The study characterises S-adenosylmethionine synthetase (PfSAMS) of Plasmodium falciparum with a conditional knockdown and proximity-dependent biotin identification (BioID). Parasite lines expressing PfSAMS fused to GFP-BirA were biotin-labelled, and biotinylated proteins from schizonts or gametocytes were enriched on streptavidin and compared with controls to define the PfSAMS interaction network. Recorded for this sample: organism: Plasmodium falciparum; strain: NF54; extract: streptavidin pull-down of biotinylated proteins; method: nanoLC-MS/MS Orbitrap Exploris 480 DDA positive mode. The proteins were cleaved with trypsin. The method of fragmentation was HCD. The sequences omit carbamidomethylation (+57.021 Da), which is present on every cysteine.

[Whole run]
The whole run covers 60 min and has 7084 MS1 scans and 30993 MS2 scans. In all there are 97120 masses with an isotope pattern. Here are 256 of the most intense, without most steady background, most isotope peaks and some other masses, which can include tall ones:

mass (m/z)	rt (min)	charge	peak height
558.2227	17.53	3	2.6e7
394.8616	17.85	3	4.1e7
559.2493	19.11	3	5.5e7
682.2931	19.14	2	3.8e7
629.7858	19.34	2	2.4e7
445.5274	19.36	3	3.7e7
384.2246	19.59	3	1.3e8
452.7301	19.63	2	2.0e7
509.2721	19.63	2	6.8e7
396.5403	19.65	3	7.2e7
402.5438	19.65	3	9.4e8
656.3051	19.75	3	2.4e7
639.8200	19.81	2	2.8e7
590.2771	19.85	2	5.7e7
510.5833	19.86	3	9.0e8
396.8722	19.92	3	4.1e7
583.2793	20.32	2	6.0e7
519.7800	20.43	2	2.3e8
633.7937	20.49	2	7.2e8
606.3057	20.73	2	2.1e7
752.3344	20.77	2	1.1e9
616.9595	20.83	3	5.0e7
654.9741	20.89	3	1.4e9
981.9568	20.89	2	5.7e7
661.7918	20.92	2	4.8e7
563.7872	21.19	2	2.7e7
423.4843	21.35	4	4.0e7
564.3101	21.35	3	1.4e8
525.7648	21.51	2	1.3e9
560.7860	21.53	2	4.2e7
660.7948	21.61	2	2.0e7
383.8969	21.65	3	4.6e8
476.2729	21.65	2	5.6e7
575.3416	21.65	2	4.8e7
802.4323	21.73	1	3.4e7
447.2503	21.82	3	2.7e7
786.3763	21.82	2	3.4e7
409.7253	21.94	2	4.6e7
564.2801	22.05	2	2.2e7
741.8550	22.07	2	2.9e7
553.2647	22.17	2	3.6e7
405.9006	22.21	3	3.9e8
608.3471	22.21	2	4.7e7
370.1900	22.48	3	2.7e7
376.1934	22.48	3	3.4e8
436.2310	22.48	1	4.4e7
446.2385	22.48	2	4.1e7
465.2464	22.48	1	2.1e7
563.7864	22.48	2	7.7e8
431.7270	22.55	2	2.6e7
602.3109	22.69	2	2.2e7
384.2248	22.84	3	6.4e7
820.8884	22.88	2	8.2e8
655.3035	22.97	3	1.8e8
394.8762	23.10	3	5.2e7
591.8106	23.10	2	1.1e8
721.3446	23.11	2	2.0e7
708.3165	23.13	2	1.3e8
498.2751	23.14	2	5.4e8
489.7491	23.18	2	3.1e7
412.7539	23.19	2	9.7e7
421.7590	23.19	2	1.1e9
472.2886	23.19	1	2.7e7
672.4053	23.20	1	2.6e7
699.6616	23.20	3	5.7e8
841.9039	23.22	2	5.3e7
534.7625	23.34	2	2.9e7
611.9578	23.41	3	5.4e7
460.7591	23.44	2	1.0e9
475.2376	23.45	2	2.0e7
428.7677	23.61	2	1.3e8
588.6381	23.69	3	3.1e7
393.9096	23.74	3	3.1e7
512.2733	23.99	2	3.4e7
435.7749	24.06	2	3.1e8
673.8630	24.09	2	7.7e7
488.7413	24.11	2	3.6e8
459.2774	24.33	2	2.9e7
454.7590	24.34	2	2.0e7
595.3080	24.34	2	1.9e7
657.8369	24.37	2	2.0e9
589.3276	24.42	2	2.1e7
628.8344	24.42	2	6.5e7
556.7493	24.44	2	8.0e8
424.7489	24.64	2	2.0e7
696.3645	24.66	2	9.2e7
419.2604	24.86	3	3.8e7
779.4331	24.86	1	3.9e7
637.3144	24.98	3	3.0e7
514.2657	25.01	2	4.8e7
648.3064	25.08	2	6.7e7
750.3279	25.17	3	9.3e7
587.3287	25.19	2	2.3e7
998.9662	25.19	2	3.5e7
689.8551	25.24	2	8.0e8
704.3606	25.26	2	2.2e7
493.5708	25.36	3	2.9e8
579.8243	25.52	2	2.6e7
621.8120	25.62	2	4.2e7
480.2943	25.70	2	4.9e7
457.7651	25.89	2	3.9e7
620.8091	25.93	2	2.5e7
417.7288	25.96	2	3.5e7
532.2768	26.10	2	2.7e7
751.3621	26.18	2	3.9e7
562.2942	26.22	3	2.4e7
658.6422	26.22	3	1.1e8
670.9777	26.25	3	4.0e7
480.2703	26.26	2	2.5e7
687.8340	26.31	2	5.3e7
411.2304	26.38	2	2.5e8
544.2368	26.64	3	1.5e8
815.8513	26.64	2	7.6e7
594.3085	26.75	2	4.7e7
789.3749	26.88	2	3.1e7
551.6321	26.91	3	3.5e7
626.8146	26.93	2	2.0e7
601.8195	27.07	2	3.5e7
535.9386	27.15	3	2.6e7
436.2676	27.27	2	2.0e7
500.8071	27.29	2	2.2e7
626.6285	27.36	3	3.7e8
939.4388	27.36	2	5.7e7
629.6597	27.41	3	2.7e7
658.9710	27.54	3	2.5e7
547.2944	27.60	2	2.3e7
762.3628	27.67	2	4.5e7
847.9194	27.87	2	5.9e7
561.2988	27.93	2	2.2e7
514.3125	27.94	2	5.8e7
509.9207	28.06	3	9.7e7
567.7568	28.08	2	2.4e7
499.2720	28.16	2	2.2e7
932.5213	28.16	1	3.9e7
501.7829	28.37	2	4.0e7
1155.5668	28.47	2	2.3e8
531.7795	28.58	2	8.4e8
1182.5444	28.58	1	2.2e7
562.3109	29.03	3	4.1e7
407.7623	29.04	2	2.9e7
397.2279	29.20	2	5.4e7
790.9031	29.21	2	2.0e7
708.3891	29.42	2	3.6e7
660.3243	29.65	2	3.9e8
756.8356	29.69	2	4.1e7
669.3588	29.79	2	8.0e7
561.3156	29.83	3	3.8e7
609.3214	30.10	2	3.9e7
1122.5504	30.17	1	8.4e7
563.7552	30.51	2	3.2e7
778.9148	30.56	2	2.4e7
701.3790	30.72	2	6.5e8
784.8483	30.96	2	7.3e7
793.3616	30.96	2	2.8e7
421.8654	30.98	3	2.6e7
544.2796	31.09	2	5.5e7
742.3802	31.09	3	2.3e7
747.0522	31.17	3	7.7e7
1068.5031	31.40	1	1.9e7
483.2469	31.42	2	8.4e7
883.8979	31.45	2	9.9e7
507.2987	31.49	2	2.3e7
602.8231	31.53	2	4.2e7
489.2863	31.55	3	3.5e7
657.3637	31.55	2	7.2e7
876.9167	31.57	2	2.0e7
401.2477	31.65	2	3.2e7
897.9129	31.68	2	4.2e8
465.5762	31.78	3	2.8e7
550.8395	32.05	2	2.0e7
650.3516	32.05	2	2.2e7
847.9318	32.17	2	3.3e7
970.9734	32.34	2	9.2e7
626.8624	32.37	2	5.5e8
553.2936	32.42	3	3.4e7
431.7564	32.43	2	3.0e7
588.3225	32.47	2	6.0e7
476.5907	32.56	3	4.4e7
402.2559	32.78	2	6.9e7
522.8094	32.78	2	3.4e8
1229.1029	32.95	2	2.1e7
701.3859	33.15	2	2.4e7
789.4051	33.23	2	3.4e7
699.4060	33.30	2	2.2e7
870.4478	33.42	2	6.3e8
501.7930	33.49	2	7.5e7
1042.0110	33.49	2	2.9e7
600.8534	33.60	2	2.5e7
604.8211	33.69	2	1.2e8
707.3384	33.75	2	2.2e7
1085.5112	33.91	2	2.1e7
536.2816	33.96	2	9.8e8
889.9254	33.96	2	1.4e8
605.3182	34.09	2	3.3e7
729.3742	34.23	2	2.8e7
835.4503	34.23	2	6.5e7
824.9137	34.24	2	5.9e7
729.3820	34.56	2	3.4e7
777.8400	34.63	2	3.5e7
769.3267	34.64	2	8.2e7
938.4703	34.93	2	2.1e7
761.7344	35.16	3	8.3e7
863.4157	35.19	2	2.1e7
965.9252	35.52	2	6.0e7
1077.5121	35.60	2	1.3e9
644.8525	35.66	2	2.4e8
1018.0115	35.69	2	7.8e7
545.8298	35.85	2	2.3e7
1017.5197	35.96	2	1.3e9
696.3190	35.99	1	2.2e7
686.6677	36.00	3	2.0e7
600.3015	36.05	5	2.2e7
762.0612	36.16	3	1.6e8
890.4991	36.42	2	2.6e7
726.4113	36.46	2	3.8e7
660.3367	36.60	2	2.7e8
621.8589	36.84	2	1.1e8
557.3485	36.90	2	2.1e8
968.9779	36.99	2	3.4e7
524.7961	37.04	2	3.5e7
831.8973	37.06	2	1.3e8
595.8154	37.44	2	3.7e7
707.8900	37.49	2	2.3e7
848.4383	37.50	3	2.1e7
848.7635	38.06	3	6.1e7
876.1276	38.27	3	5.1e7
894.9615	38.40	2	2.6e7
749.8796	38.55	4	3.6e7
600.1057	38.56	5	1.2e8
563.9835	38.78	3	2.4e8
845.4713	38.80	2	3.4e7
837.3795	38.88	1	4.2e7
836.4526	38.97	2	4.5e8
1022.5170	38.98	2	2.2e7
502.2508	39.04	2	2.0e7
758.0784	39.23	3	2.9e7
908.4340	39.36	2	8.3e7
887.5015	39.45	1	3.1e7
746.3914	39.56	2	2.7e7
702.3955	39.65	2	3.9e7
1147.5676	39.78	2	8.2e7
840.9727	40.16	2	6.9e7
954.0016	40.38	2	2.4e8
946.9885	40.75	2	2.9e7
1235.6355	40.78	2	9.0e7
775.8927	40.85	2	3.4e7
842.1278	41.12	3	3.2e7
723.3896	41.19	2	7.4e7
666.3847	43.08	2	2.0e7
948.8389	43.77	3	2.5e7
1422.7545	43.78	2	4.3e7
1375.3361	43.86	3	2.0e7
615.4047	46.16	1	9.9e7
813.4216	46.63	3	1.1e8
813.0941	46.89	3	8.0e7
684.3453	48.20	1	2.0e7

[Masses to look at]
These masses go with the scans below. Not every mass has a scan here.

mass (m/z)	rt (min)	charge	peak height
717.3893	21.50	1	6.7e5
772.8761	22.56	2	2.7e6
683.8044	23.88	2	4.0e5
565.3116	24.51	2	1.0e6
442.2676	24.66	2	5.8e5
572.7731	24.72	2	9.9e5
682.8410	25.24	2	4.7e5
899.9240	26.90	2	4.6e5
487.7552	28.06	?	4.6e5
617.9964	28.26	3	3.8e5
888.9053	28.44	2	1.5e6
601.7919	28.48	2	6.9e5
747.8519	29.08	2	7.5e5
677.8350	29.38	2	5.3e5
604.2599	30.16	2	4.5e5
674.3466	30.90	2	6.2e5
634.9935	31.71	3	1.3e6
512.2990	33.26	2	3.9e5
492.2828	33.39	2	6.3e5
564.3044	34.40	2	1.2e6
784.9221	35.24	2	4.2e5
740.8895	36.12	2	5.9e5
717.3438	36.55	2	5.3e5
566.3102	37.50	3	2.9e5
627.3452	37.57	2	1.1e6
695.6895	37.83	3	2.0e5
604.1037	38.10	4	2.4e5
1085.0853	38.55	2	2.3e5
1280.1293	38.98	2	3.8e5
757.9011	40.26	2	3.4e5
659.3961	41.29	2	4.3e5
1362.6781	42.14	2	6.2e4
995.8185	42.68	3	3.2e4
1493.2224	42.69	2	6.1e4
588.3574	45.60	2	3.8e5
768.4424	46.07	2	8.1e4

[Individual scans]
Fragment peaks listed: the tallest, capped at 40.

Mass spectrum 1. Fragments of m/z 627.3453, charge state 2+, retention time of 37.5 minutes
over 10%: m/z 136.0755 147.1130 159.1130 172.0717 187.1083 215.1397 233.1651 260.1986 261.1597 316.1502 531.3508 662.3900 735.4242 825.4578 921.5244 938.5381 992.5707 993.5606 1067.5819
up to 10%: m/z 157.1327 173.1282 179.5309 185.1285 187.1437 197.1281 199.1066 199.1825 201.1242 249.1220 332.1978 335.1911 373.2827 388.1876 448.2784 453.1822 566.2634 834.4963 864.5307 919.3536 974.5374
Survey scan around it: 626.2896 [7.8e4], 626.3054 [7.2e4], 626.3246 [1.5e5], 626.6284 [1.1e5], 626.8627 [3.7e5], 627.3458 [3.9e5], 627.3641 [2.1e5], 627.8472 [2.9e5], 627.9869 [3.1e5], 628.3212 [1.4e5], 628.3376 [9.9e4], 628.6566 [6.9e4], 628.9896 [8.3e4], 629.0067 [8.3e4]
Best hit: SVEIYMSALLK
Chance of being right: 99%
Not ruled out: none
Peak annotations:
136.0755 → imm. Y
147.1130 → y1
157.1327 → internal AL-CO
159.1130 → a2
185.1285 → internal AL
187.1083 → b2
260.1986 → y2
316.1502 → b3
373.2827 → y3
453.1822 → internal YMSA
531.3508 → y5
662.3900 → y6
825.4578 → y7
938.5381 → y8
1067.5819 → y9

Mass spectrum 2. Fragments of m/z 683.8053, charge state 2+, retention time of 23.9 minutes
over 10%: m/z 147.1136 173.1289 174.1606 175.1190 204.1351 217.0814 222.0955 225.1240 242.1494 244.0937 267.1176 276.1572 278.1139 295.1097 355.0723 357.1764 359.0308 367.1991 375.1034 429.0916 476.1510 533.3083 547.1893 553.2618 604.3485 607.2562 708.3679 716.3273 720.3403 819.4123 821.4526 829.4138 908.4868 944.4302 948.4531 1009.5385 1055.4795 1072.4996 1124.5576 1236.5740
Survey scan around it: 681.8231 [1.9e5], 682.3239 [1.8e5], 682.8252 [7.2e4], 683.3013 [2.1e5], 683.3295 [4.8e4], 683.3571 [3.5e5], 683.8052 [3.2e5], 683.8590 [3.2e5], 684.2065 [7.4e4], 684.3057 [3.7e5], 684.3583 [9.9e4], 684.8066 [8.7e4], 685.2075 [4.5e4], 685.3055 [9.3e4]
Best hit: MYQDIYNYEK
Chance of being right: 99%
Not ruled out: none
Peak annotations:
147.1136 → y1
267.1176 → a2
276.1572 → y2
295.1097 → b2
357.1764 → internal QDI
553.2618 → y4
716.3273 → y5
829.4138 → y6
944.4302 → y7
1055.4795 → y8-NH3
1072.4996 → y8

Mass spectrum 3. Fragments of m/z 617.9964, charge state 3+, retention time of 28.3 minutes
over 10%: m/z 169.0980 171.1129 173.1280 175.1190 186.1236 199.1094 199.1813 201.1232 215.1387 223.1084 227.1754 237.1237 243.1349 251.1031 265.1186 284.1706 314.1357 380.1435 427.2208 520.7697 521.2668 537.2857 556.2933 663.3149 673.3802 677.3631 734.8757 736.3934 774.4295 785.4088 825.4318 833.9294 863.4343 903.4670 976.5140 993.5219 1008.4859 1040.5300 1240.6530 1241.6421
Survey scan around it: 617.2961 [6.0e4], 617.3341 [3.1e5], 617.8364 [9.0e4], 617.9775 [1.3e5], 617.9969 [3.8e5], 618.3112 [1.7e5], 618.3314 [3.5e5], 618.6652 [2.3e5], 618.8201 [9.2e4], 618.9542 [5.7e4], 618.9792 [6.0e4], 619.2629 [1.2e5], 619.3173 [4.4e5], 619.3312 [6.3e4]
Best hit: GKPTDLSIHETAWGLAR
Chance of being right: 99%
Not ruled out: none
Peak annotations:
169.0980 → b2-NH3
171.1129 → internal GL
173.1280 → internal LS-CO
175.1190 → y1
186.1236 → b2
199.1094 → internal PT
201.1232 → internal LS
314.1357 → internal PTD
427.2208 → internal PTDL
520.7697 → y9 2+
521.2668 → y9 2+ iso1
556.2933 → y15 3+
673.3802 → y6
677.3631 → y12 2+
734.8757 → y13 2+
774.4295 → y7
785.4088 → y14 2+
825.4318 → y15-NH3 2+
833.9294 → y15 2+
903.4670 → y8
1040.5300 → y9
1240.6530 → y11

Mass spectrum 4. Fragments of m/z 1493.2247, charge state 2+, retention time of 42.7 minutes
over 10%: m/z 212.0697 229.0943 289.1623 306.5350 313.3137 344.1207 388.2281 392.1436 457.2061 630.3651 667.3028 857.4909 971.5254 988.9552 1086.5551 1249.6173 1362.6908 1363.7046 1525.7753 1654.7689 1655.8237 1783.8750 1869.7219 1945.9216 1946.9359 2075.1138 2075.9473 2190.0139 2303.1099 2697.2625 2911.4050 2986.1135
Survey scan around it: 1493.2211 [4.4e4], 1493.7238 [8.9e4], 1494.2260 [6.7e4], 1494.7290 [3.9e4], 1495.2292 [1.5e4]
Best hit: NNDINILNEYQEYIYDNNILEVNR
Chance of being right: 99%
Not ruled out: none
Peak annotations:
212.0697 → b2-NH3
229.0943 → b2
289.1623 → y2
344.1207 → b3
388.2281 → y3
457.2061 → b4
630.3651 → y5
667.3028 → b6-NH3
857.4909 → y7
971.5254 → y8
1086.5551 → y9
1249.6173 → y10
1362.6908 → y11
1363.7046 → y11 iso1
1525.7753 → y12
1945.9216 → y15
1946.9359 → y15 iso1
2697.2625 → b22

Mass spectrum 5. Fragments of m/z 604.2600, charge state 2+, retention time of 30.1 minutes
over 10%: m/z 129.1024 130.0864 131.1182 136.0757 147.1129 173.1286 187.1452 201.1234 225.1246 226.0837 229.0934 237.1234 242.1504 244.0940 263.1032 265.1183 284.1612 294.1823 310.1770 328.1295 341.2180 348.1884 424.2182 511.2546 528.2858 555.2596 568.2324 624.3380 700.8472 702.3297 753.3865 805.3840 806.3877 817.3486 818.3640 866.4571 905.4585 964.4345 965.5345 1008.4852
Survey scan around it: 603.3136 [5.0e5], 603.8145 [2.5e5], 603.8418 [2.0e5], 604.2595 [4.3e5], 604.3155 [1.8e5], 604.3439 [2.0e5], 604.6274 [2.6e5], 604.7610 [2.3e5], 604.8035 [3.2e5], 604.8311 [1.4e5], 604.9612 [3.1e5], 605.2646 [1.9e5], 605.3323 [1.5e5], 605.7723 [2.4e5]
Best hit: ENFDFMNYK
Chance of being right: 99%
Not ruled out: none
Peak annotations:
129.1024 → y1-H2O
130.0864 → y1-NH3
136.0757 → imm. Y
147.1129 → y1
226.0837 → b2-H2O
244.0940 → b2
310.1770 → y2
424.2182 → y3
555.2596 → y4
702.3297 → y5
817.3486 → y6
964.4345 → y7
Likely co-fragmented peptide: LQVLEIYNSK/2 at m/z 603.84, with b2 242.1504, b3 341.2180, y3 348.1884, y4 511.2546, y5 624.3380, y7 866.4571, y8 965.5345

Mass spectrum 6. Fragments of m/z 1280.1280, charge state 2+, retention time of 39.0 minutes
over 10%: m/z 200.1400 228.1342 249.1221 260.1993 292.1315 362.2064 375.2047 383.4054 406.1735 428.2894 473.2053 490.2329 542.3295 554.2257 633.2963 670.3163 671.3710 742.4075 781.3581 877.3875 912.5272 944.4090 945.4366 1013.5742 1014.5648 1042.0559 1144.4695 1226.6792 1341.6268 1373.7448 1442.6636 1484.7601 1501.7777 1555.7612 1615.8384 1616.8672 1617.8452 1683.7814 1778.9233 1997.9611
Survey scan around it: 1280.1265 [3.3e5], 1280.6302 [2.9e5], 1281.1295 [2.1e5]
Best hit: NIFDYQYNQFNVTGIAENPALK
Chance of being right: 99%
Not ruled out: none
Peak annotations:
200.1400 → a2
228.1342 → b2
260.1993 → y2
292.1315 → internal YQ
375.2047 → b3
406.1735 → internal QYN
428.2894 → y4
473.2053 → b4-NH3
490.2329 → b4
542.3295 → y5
554.2257 → internal FDYQ
671.3710 → y6
742.4075 → y7
781.3581 → b6
912.5272 → y9
944.4090 → b7
1013.5742 → y10
1226.6792 → y12
1373.7448 → y13
1484.7601 → y14-NH3
1501.7777 → y14
1615.8384 → y15
1778.9233 → y16

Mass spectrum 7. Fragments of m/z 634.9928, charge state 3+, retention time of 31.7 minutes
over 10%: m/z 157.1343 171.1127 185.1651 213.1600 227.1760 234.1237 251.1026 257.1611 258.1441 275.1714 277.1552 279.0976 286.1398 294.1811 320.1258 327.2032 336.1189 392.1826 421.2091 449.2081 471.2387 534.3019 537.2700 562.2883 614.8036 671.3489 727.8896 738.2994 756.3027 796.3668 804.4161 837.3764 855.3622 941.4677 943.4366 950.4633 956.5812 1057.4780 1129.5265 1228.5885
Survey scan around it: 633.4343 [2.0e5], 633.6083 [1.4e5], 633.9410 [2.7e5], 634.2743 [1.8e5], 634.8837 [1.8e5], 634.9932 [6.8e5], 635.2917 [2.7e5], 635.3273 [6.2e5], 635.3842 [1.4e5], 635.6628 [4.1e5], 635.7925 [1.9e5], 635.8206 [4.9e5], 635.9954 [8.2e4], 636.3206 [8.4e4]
Best hit: LGDYLLVGMHSDEVVQK
Chance of being right: 99%
Not ruled out: none
Peak annotations:
171.1127 → b2
257.1611 → y2-H2O
258.1441 → a3
275.1714 → y2
286.1398 → b3
336.1189 → internal GDY
392.1826 → internal DYL
421.2091 → a4
449.2081 → b4
471.2387 → y8 2+
562.2883 → b5
614.8036 → y11 2+
671.3489 → y12 2+
727.8896 → y13 2+
804.4161 → y7
941.4677 → y8
1129.5265 → y10
1228.5885 → y11
Likely co-fragmented peptide: LVNFCVQDFK/2 at m/z 635.32, with b2 213.1600, y2 294.1811, b3 327.2032, y4 537.2700, y6 796.3668, y7 943.4366, y8 1057.4780

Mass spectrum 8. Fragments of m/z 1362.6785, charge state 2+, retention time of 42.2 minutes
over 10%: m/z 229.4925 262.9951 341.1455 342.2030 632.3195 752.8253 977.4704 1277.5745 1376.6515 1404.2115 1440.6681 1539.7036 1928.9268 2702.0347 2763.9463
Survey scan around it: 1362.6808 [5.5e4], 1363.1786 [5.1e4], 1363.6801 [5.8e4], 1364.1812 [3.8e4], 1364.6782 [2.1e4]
Best hit: LIDIYNPENIVYGGWDINNM[Oxidation]NLK
Chance of being right: 60%
Not ruled out: something else 40%
Peak annotations:
341.1455 → internal NPE
342.2030 → b3
977.4704 → y8
1277.5745 → y11
1376.6515 → y12-CH4SO
1440.6681 → y12
1539.7036 → y13

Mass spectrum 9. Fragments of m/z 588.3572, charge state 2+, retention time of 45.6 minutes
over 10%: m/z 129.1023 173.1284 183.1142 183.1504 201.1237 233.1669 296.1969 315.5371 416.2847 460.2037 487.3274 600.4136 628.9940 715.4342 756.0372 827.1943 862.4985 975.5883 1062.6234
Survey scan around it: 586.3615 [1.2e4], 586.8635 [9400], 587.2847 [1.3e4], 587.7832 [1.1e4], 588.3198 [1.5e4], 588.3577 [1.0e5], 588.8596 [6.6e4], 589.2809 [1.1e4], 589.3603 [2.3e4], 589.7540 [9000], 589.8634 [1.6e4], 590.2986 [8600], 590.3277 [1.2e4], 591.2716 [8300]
Best hit: LSIFDIAGLVK
Chance of being right: 99%
Not ruled out: none
Peak annotations:
129.1023 → y1-H2O
173.1284 → a2
183.1142 → b2-H2O
201.1237 → b2
296.1969 → b3-H2O
416.2847 → y4
487.3274 → y5
600.4136 → y6
715.4342 → y7
862.4985 → y8
975.5883 → y9
1062.6234 → y10

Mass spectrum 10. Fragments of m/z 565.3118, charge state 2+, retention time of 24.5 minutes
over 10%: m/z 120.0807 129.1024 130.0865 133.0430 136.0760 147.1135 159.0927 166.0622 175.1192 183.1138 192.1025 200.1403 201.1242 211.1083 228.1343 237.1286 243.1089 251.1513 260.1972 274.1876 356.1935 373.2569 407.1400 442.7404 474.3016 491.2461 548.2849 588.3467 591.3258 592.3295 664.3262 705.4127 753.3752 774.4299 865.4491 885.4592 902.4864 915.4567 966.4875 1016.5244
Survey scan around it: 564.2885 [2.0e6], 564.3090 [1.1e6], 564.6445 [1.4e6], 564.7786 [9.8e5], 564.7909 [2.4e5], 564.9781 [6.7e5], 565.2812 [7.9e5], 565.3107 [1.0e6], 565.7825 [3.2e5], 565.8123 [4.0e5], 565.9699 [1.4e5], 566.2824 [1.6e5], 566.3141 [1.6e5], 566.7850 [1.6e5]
Best hit: LNQWNTVVR
Chance of being right: 99%
Not ruled out: none
Peak annotations:
159.0927 → imm. W
175.1192 → y1
183.1138 → internal TV-H2O
200.1403 → a2
201.1242 → internal TV
211.1083 → b2-NH3
228.1343 → b2
243.1089 → internal NQ
274.1876 → y2
356.1935 → b3
373.2569 → y3
442.7404 → y7-H2O 2+
474.3016 → y4
588.3467 → y5
774.4299 → y6
885.4592 → y7-NH3
902.4864 → y7
1016.5244 → y8

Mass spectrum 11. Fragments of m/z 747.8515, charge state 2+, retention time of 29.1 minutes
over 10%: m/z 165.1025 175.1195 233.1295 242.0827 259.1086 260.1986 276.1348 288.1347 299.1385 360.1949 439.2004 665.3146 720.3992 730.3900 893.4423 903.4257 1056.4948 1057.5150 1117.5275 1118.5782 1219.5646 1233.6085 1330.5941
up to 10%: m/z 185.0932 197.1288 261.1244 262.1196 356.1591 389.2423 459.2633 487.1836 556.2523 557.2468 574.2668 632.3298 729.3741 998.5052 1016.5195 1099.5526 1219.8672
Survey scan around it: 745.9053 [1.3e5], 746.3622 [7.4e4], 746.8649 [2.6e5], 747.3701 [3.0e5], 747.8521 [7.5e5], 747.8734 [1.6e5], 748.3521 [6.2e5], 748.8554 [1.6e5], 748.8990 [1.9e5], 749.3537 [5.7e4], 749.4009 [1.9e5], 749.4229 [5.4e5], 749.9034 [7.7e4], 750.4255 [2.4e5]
Best hit: FQYYFNNEEIK
Chance of being right: 99%
Not ruled out: none
Peak annotations:
259.1086 → b2-NH3
260.1986 → y2
262.1196 → internal FN
276.1348 → b2
389.2423 → y3
439.2004 → b3
487.1836 → internal NNEE
632.3298 → y5
665.3146 → y10-H2O 2+
893.4423 → y7
1219.5646 → y9
1330.5941 → b10-H2O

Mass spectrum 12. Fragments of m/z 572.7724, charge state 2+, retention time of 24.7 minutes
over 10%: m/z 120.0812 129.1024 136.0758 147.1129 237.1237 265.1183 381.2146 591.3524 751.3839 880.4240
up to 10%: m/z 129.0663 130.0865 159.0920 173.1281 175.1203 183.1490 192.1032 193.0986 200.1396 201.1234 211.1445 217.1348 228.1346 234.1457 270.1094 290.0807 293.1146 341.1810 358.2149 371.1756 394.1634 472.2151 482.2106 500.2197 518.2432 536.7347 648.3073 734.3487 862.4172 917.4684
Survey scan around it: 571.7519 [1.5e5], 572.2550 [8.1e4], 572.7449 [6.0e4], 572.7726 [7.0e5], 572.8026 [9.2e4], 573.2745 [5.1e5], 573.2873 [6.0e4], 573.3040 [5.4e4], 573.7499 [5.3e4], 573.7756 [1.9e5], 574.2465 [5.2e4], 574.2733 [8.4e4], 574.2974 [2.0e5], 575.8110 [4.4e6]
Best hit: TYECPIFSK
Chance of being right: 99%
Not ruled out: none
Peak annotations:
120.0812 → imm. F
129.1024 → y1-H2O
130.0865 → y1-NH3
136.0758 → imm. Y
147.1129 → y1
183.1490 → internal PI-CO
211.1445 → internal PI
234.1457 → y2
237.1237 → a2
265.1183 → b2
290.0807 → internal EC
293.1146 → internal YE
358.2149 → internal PIF
371.1756 → internal CPI
381.2146 → y3
394.1634 → b3
500.2197 → internal ECPI
518.2432 → internal CPIF
591.3524 → y5
734.3487 → y6-NH3
751.3839 → y6
862.4172 → y7-H2O
880.4240 → y7

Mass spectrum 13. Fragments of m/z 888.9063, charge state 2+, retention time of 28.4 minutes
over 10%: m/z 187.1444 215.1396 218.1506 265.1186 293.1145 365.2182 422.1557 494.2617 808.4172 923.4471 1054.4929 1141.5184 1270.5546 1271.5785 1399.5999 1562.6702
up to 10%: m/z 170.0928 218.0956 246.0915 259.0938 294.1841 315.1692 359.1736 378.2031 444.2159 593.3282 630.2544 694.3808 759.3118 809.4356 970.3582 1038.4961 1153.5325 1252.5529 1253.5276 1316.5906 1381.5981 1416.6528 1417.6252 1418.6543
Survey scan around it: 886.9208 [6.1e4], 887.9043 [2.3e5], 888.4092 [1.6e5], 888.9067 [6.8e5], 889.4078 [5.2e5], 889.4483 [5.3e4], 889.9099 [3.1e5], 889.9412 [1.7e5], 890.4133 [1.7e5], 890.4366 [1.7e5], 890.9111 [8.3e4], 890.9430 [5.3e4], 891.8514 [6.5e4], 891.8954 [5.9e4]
Best hit: TIYEESMDNTVEFAK
Chance of being right: 99%
Not ruled out: none
Peak annotations:
187.1444 → a2
215.1396 → b2
218.1506 → y2
259.0938 → internal EE
265.1186 → internal YE-CO
293.1145 → internal YE
315.1692 → internal NTV
365.2182 → y3
378.2031 → b3
422.1557 → internal YEE
494.2617 → y4
593.3282 → y5
694.3808 → y6
808.4172 → y7
923.4471 → y8
1054.4929 → y9
1141.5184 → y10
1252.5529 → y11-H2O
1253.5276 → y11-NH3
1270.5546 → y11
1381.5981 → y12-H2O
1399.5999 → y12
1562.6702 → y13

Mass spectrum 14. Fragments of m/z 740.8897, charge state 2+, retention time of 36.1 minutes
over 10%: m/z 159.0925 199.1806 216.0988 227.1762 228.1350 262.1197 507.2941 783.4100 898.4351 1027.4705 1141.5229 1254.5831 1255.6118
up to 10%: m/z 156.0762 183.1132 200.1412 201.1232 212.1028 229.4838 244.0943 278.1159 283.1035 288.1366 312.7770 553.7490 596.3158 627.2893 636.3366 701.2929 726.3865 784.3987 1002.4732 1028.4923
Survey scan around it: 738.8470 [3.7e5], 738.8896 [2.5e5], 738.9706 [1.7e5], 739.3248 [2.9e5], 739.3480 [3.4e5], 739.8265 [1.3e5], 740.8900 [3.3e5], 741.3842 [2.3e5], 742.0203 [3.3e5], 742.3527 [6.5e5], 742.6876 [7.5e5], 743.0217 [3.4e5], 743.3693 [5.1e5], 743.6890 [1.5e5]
Best hit: LILNEDFEFNVK
Chance of being right: 99%
Not ruled out: none
Peak annotations:
199.1806 → a2
200.1412 → internal LN-CO
216.0988 → internal NE-CO
227.1762 → b2
228.1350 → internal LN
244.0943 → internal NE
262.1197 → internal FN
507.2941 → y4
636.3366 → y5
783.4100 → y6
898.4351 → y7
1027.4705 → y8
1141.5229 → y9

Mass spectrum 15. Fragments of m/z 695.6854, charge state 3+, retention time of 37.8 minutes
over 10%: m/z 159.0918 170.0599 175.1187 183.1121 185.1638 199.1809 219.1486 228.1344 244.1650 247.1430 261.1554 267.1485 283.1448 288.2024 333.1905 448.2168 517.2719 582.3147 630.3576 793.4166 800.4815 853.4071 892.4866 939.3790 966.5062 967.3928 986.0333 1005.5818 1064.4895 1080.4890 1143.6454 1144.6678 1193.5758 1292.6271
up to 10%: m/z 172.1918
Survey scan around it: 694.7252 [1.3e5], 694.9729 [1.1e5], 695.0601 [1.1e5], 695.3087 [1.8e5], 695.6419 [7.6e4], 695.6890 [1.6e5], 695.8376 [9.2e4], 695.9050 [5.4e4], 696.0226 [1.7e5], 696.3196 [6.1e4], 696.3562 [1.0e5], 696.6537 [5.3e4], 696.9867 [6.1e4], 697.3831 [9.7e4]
Best hit: VIEDHDEEILVYLNDIR
Chance of being right: 90%
Not ruled out: none
Peak annotations:
175.1187 → y1
185.1638 → a2
228.1344 → internal LN
288.2024 → y2
517.2719 → y4
630.3576 → y5
793.4166 → y6
892.4866 → y7
967.3928 → b8
1005.5818 → y8
1080.4890 → b9
1193.5758 → b10
1292.6271 → b11

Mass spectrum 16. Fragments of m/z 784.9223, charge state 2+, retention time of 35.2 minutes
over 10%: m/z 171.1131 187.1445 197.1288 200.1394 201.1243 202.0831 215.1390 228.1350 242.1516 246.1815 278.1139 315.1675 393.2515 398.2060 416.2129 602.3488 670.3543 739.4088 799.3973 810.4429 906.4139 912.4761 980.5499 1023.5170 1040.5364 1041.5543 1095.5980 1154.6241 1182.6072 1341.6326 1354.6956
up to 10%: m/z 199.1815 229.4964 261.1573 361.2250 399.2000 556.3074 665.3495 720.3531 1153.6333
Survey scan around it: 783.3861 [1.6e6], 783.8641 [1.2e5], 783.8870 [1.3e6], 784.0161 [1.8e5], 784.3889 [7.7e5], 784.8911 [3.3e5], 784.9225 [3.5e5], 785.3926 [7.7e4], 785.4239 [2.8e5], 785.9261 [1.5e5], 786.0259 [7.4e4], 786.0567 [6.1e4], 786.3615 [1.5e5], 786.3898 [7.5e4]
Best hit: TLSNIQIENYFVK
Chance of being right: 99%
Not ruled out: none
Peak annotations:
187.1445 → a2
197.1288 → b2-H2O
200.1394 → internal NI-CO
201.1243 → internal LS
202.0831 → internal SN
215.1390 → b2
228.1350 → internal NI
242.1516 → internal IQ
246.1815 → y2
278.1139 → internal NY
315.1675 → internal LSN
393.2515 → y3
398.2060 → b4-H2O
416.2129 → b4
556.3074 → y4
670.3543 → y5
799.3973 → y6
912.4761 → y7
1023.5170 → y8-NH3
1040.5364 → y8
1153.6333 → y9
1354.6956 → y11

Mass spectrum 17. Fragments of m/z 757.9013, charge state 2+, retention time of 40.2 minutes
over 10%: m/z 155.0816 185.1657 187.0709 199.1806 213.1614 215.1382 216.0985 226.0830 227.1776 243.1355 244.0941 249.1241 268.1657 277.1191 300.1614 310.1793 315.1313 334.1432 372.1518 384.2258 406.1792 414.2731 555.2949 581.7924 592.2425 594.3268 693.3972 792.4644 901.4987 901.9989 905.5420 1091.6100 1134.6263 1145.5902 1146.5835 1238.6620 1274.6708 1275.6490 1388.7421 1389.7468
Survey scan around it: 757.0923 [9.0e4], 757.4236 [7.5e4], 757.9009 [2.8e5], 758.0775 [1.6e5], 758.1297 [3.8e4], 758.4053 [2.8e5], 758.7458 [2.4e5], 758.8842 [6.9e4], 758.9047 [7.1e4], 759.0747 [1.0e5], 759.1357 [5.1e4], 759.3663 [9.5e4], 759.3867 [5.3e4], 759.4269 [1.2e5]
Best hit: EFFGELVVNAVYK
Chance of being right: 99%
Not ruled out: none
Peak annotations:
249.1241 → a2
277.1191 → b2
310.1793 → y2
334.1432 → internal FGE
384.2258 → internal VVNA
406.1792 → b3-H2O
592.2425 → b5-H2O
594.3268 → y5
693.3972 → y6
792.4644 → y7
905.5420 → y8
1091.6100 → y10
1238.6620 → y11
Likely co-fragmented peptide: NEAGVPMVNLLHNENIIPGIK/3 at m/z 758.08, with b2 244.0941, b3 315.1313, b4 372.1518, y4 414.2731, y10 1134.6263, b12 1275.6490

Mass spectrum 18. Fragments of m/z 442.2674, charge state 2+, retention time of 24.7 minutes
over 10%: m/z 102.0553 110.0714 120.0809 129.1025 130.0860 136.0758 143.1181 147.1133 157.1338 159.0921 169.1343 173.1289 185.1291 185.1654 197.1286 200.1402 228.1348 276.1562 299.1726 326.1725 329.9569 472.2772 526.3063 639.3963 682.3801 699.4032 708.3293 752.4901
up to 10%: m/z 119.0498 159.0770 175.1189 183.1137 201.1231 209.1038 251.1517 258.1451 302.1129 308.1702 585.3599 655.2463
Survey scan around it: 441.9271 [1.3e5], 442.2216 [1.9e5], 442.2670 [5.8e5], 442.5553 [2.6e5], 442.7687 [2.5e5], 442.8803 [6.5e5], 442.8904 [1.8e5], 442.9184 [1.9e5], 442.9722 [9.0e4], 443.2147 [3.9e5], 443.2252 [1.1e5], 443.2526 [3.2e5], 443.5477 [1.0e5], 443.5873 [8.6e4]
Best hit: ALNIPVEK
Chance of being right: 99%
Not ruled out: none
Peak annotations:
102.0553 → imm. E
129.1025 → y1-H2O
130.0860 → y1-NH3
147.1133 → y1
157.1338 → a2
185.1291 → b2
258.1451 → y2-H2O
276.1562 → y2
299.1726 → b3
326.1725 → internal PVE
472.2772 → y4
585.3599 → y5
682.3801 → y6-NH3
699.4032 → y6

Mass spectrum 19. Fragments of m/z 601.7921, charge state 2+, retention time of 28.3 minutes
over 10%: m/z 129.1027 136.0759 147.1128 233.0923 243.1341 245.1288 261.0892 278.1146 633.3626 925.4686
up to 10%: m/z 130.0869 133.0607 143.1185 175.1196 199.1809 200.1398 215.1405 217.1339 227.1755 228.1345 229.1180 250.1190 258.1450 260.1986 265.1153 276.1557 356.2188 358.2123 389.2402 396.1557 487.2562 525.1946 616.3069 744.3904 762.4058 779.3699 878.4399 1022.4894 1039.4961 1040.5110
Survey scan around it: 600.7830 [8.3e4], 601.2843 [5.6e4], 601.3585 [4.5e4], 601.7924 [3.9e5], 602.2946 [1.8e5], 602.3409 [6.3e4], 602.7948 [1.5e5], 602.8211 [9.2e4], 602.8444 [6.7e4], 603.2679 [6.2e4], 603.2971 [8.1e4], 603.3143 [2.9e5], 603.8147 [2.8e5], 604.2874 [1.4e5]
Best hit: YNYEPFLEK
Chance of being right: 99%
Not ruled out: none
Peak annotations:
129.1027 → y1-H2O
130.0869 → y1-NH3
136.0759 → imm. Y
147.1128 → y1
215.1405 → internal LE-CO
217.1339 → internal PF-CO
243.1341 → internal LE
245.1288 → internal PF
250.1190 → a2
258.1450 → y2-H2O
261.0892 → b2-NH3
276.1557 → y2
278.1146 → b2
358.2123 → internal PFL
389.2402 → y3
487.2562 → internal EPFL
633.3626 → y5
744.3904 → y6-H2O
762.4058 → y6
925.4686 → y7
1022.4894 → y8-NH3

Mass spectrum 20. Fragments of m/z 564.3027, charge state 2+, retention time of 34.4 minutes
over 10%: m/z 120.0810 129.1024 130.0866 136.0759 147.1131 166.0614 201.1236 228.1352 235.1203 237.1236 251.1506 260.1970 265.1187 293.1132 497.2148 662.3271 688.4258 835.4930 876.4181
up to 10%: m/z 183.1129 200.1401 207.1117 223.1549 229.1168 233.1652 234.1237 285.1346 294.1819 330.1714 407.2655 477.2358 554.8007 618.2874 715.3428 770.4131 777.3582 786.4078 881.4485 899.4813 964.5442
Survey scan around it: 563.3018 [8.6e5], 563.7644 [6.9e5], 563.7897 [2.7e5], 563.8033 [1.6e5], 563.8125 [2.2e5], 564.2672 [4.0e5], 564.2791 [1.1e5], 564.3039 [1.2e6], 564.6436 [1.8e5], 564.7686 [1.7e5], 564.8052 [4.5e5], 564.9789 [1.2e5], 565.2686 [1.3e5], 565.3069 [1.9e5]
Best hit: YEFSLEVIK
Chance of being right: 99%
Not ruled out: none
Peak annotations:
120.0810 → imm. F
129.1024 → y1-H2O
130.0866 → y1-NH3
136.0759 → imm. Y
147.1131 → y1
183.1129 → internal SL-H2O
201.1236 → internal SL
229.1168 → internal EV
260.1970 → y2
265.1187 → a2
293.1132 → b2
477.2358 → internal EFSL
688.4258 → y6
835.4930 → y7
964.5442 → y8

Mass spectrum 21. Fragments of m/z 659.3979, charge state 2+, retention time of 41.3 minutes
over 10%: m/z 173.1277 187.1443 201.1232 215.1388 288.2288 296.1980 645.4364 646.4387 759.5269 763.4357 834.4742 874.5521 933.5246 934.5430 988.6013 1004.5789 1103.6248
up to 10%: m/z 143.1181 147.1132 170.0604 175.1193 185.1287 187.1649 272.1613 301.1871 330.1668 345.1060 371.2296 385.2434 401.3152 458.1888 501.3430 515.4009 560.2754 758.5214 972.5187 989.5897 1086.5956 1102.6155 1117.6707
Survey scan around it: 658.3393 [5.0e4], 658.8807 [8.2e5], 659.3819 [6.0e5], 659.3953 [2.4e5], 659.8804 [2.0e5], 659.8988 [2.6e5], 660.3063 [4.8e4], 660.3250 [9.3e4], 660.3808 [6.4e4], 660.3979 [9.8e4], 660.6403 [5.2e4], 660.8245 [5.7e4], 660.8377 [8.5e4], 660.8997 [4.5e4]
Best hit: ISLAVAFDGALLK
Chance of being right: 99%
Not ruled out: none
Peak annotations:
147.1132 → y1
173.1277 → a2
201.1232 → b2
272.1613 → internal SLA
296.1980 → b3-H2O
371.2296 → internal SLAV
385.2434 → b4
501.3430 → y5
763.4357 → y7
834.4742 → y8
1004.5789 → y10
1117.6707 → y11

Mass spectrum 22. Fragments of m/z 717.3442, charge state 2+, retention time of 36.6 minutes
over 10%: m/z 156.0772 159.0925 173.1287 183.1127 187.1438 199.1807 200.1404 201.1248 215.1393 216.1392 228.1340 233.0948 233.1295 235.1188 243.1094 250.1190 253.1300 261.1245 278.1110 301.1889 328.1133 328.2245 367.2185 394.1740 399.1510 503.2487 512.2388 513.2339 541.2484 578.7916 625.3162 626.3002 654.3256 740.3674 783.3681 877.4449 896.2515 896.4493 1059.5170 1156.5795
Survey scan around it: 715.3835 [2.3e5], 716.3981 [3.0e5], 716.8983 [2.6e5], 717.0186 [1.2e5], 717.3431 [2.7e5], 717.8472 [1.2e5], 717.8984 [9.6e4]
Best hit: NYPYLEIFCSK
Chance of being right: 99%
Not ruled out: none
Peak annotations:
250.1190 → a2
278.1110 → b2
394.1740 → y3
503.2487 → internal PYLE
541.2484 → y4
578.7916 → y9 2+
654.3256 → y5
783.3681 → y6
896.4493 → y7
1059.5170 → y8
1156.5795 → y9

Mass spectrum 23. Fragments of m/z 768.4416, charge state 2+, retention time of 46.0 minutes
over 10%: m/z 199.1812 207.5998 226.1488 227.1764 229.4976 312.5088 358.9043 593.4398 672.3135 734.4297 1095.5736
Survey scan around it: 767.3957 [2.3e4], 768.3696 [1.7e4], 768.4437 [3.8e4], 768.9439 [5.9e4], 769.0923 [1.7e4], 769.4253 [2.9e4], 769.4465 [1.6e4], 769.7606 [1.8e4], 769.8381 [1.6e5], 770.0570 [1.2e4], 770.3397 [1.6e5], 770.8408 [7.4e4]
Best hit: IILTPISEFIFDK
Chance of being right: 60%
Not ruled out: something else 40%
Peak annotations:
199.1812 → a2
227.1764 → b2
1095.5736 → y9

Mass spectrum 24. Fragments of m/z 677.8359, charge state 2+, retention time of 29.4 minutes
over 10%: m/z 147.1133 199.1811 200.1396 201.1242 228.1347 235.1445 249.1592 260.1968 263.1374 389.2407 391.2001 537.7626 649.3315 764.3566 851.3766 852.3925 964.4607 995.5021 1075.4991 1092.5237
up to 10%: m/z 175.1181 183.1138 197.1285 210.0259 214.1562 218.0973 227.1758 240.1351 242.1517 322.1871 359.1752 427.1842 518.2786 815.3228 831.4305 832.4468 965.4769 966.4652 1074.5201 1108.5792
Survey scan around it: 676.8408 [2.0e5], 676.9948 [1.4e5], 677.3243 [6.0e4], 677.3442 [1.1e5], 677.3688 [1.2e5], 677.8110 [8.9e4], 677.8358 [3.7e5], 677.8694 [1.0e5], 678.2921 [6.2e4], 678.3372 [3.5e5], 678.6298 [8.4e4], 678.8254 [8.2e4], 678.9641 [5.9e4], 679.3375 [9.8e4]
Best hit: YVQLSDMEELK
Chance of being right: 99%
Not ruled out: none
Peak annotations:
147.1133 → y1
183.1138 → internal LS-H2O
200.1396 → internal VQ-CO
201.1242 → internal LS
214.1562 → internal QL-CO
228.1347 → internal VQ
235.1445 → a2
242.1517 → internal QL
260.1968 → y2
263.1374 → b2
389.2407 → y3
391.2001 → b3
518.2786 → y4
537.7626 → y9-H2O 2+
649.3315 → y5
764.3566 → y6
851.3766 → y7
964.4607 → y8
1074.5201 → y9-H2O
1075.4991 → y9-NH3
1092.5237 → y9

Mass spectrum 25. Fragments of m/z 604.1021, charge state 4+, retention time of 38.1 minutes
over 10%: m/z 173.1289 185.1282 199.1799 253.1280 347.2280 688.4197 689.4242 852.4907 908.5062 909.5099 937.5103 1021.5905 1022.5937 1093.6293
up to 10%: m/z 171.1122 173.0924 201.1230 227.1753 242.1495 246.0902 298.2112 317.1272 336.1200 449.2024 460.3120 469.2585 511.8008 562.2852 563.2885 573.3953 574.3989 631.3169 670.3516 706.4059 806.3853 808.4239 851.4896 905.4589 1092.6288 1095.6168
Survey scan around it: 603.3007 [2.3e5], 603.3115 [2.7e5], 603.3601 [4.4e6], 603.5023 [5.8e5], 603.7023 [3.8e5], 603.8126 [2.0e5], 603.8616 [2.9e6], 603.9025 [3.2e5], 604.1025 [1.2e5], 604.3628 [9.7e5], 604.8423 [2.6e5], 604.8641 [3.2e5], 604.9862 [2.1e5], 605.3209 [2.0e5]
Best hit: unidentified
Seems to contain ions of: IALGYDLISLK/2 at m/z 603.36, with b2 185.1282, b3 298.2112, y3 347.2280, y4 460.3120, y5 573.3953, y6 688.4197, y7 851.4896, y8 908.5062, y9 1021.5905, y10 1092.6288

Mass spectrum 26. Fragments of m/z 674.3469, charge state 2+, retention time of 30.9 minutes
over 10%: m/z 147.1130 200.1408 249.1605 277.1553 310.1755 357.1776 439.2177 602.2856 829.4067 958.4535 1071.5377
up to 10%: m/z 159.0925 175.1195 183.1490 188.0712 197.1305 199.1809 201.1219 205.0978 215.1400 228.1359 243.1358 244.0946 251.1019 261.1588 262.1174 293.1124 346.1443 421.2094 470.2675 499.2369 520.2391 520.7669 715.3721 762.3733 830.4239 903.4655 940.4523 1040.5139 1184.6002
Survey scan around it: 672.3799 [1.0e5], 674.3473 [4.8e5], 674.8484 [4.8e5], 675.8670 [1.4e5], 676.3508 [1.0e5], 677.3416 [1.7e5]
Best hit: YIIENIYEYK
Chance of being right: 99%
Not ruled out: none
Peak annotations:
147.1130 → y1
200.1408 → internal NI-CO
215.1400 → internal IE-CO
228.1359 → internal NI
243.1358 → internal IE
244.0946 → internal EN
249.1605 → a2
277.1553 → b2
293.1124 → internal YE
310.1755 → y2
357.1776 → internal IEN
421.2094 → y3-H2O
439.2177 → y3
520.2391 → internal ENIY
602.2856 → y4
715.3721 → y5
829.4067 → y6
940.4523 → y7-H2O
958.4535 → y7
1071.5377 → y8
1184.6002 → y9

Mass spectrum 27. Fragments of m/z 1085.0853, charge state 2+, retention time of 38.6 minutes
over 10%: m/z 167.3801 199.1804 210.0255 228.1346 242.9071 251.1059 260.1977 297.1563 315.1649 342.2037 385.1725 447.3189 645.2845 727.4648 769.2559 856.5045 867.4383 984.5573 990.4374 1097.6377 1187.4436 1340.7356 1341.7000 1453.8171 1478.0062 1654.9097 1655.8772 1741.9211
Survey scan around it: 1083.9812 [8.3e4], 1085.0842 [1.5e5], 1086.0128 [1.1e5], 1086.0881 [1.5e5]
Best hit: INSLSSNINEIQEK[Biotin]IIK
Chance of being right: 90%
Not ruled out: none
Peak annotations:
228.1346 → b2
260.1977 → y2
297.1563 → b3-H2O
315.1649 → b3
727.4648 → y4
856.5045 → y5
984.5573 → y6
1097.6377 → y7
1340.7356 → y9
1453.8171 → y10
1654.9097 → y12
1741.9211 → y13

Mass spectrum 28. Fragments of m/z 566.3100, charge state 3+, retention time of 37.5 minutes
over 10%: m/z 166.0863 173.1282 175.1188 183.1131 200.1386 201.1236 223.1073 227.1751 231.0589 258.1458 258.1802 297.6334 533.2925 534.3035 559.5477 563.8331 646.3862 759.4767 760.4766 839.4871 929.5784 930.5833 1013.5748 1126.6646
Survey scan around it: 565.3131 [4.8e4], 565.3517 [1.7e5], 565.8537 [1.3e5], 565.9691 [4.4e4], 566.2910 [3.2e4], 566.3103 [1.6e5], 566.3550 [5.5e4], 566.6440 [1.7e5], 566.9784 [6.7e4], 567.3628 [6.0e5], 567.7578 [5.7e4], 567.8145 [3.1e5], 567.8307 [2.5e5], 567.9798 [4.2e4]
Best hit: no reliable match

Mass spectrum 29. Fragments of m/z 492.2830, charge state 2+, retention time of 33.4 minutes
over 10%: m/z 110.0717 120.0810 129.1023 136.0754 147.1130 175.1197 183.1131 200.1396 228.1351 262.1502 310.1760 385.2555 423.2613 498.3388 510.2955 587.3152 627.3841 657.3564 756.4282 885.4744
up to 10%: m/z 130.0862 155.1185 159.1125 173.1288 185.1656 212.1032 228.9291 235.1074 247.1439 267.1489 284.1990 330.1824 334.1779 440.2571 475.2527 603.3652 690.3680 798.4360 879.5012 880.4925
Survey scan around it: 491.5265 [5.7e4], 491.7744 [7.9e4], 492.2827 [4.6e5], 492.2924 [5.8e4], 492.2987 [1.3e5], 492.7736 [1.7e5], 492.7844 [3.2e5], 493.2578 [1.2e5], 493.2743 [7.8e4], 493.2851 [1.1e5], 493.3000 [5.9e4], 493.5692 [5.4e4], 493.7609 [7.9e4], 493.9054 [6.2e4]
Best hit: NLVFSLYK
Chance of being right: 99%
Not ruled out: none
Peak annotations:
120.0810 → imm. F
129.1023 → y1-H2O
130.0862 → y1-NH3
136.0754 → imm. Y
147.1130 → y1
200.1396 → a2
228.1351 → b2
235.1074 → internal FS
247.1439 → internal VF
310.1760 → y2
334.1779 → internal VFS
423.2613 → y3
510.2955 → y4
657.3564 → y5
756.4282 → y6

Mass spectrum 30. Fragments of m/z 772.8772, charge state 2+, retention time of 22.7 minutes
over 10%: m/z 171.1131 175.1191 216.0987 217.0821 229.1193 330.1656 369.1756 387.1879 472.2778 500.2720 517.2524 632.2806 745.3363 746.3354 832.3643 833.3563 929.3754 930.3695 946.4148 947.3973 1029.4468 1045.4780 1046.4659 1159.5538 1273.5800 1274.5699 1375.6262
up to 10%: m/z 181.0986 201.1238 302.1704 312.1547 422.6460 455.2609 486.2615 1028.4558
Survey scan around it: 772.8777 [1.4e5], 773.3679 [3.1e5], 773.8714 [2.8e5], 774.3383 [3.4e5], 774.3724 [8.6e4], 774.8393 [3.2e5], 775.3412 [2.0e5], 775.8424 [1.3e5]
Best hit: GITDIVNSNNNNNR
Chance of being right: 99%
Not ruled out: none
Peak annotations:
171.1131 → b2
175.1191 → y1
201.1238 → internal DI-CO
217.0821 → internal TD
229.1193 → internal DI
312.1547 → internal ITD-H2O
330.1656 → internal ITD
369.1756 → b4-H2O
387.1879 → b4
472.2778 → a5
500.2720 → b5
517.2524 → y4
745.3363 → y6
832.3643 → y7
929.3754 → y8-NH3
946.4148 → y8
1028.4558 → y9-NH3
1045.4780 → y9
1273.5800 → y11

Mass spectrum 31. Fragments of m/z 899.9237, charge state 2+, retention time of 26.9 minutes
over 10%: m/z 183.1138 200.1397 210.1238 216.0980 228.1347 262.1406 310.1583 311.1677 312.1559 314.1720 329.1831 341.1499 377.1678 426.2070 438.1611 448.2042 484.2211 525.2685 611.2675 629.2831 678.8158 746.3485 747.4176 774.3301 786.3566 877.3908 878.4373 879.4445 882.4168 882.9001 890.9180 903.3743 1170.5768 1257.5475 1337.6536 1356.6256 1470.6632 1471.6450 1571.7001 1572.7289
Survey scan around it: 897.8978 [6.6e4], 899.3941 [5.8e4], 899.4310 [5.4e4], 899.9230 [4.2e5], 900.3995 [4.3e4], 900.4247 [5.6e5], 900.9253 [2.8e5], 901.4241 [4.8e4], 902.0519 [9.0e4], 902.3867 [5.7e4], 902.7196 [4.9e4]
Best hit: QVTNVK[Biotin]EYYADDK
Chance of being right: 90%
Not ruled out: none
Peak annotations:
200.1397 → a2
210.1238 → b2-H2O
216.0980 → internal TN
228.1347 → b2
262.1406 → y2
312.1559 → b3-NH3
329.1831 → b3
377.1678 → y3
448.2042 → y4
484.2211 → internal K[Biotin]E
525.2685 → b5-NH3
611.2675 → y5
629.2831 → y8 2+
678.8158 → y9 2+
774.3301 → y6
786.3566 → y11 2+
879.4445 → b6-NH3
890.9180 → precursor-H2O 2+
903.3743 → y7
1257.5475 → y8
1356.6256 → y9
1470.6632 → y10
1571.7001 → y11

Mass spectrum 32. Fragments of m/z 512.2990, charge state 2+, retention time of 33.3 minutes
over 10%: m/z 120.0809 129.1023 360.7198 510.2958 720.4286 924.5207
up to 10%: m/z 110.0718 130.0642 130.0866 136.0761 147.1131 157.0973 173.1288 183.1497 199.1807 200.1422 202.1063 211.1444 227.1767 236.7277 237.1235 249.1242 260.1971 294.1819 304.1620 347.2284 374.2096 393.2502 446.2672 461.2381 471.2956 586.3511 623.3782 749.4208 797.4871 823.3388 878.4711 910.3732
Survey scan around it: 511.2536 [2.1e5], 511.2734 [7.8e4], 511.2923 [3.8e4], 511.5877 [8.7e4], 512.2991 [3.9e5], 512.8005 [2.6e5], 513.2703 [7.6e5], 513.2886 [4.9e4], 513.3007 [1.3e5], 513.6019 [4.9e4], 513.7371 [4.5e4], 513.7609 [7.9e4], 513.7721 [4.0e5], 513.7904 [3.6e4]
Best hit: VGFPIYSIK
Chance of being right: 99%
Not ruled out: none
Peak annotations:
120.0809 → imm. F
129.1023 → a2
130.0866 → y1-NH3
136.0761 → imm. Y
147.1131 → y1
157.0973 → b2
183.1497 → internal PI-CO
211.1444 → internal PI
260.1971 → y2
304.1620 → b3
347.2284 → y3
360.7198 → y6 2+
374.2096 → internal PIY
461.2381 → internal PIYS
510.2958 → y4
623.3782 → y5
720.4286 → y6
924.5207 → y8

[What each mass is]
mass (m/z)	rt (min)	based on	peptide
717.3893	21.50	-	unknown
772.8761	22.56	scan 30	GITDIVNSNNNNNR
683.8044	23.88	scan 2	MYQDIYNYEK
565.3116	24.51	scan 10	LNQWNTVVR
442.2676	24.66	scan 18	ALNIPVEK
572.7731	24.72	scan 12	TYECPIFSK
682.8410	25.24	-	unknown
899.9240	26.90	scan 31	QVTNVK[Biotin]EYYADDK
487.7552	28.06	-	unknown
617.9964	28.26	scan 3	GKPTDLSIHETAWGLAR
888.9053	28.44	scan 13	TIYEESMDNTVEFAK
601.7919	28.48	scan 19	YNYEPFLEK
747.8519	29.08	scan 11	FQYYFNNEEIK
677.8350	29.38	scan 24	YVQLSDMEELK
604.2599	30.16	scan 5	ENFDFMNYK
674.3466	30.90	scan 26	YIIENIYEYK
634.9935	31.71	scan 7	LGDYLLVGMHSDEVVQK
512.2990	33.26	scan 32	VGFPIYSIK
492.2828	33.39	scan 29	NLVFSLYK
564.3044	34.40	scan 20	YEFSLEVIK
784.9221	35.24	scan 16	TLSNIQIENYFVK
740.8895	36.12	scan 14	LILNEDFEFNVK
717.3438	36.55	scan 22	NYPYLEIFCSK
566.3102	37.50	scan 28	unknown
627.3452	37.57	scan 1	SVEIYMSALLK
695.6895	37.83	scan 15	VIEDHDEEILVYLNDIR
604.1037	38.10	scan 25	unknown
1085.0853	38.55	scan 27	INSLSSNINEIQEK[Biotin]IIK
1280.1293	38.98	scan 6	NIFDYQYNQFNVTGIAENPALK
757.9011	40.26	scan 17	EFFGELVVNAVYK
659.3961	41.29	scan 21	ISLAVAFDGALLK
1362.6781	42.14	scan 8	LIDIYNPENIVYGGWDINNM[Oxidation]NLK (uncertain)
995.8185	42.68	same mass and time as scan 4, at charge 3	NNDINILNEYQEYIYDNNILEVNR
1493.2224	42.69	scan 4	NNDINILNEYQEYIYDNNILEVNR
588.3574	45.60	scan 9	LSIFDIAGLVK
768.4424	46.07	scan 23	IILTPISEFIFDK (uncertain)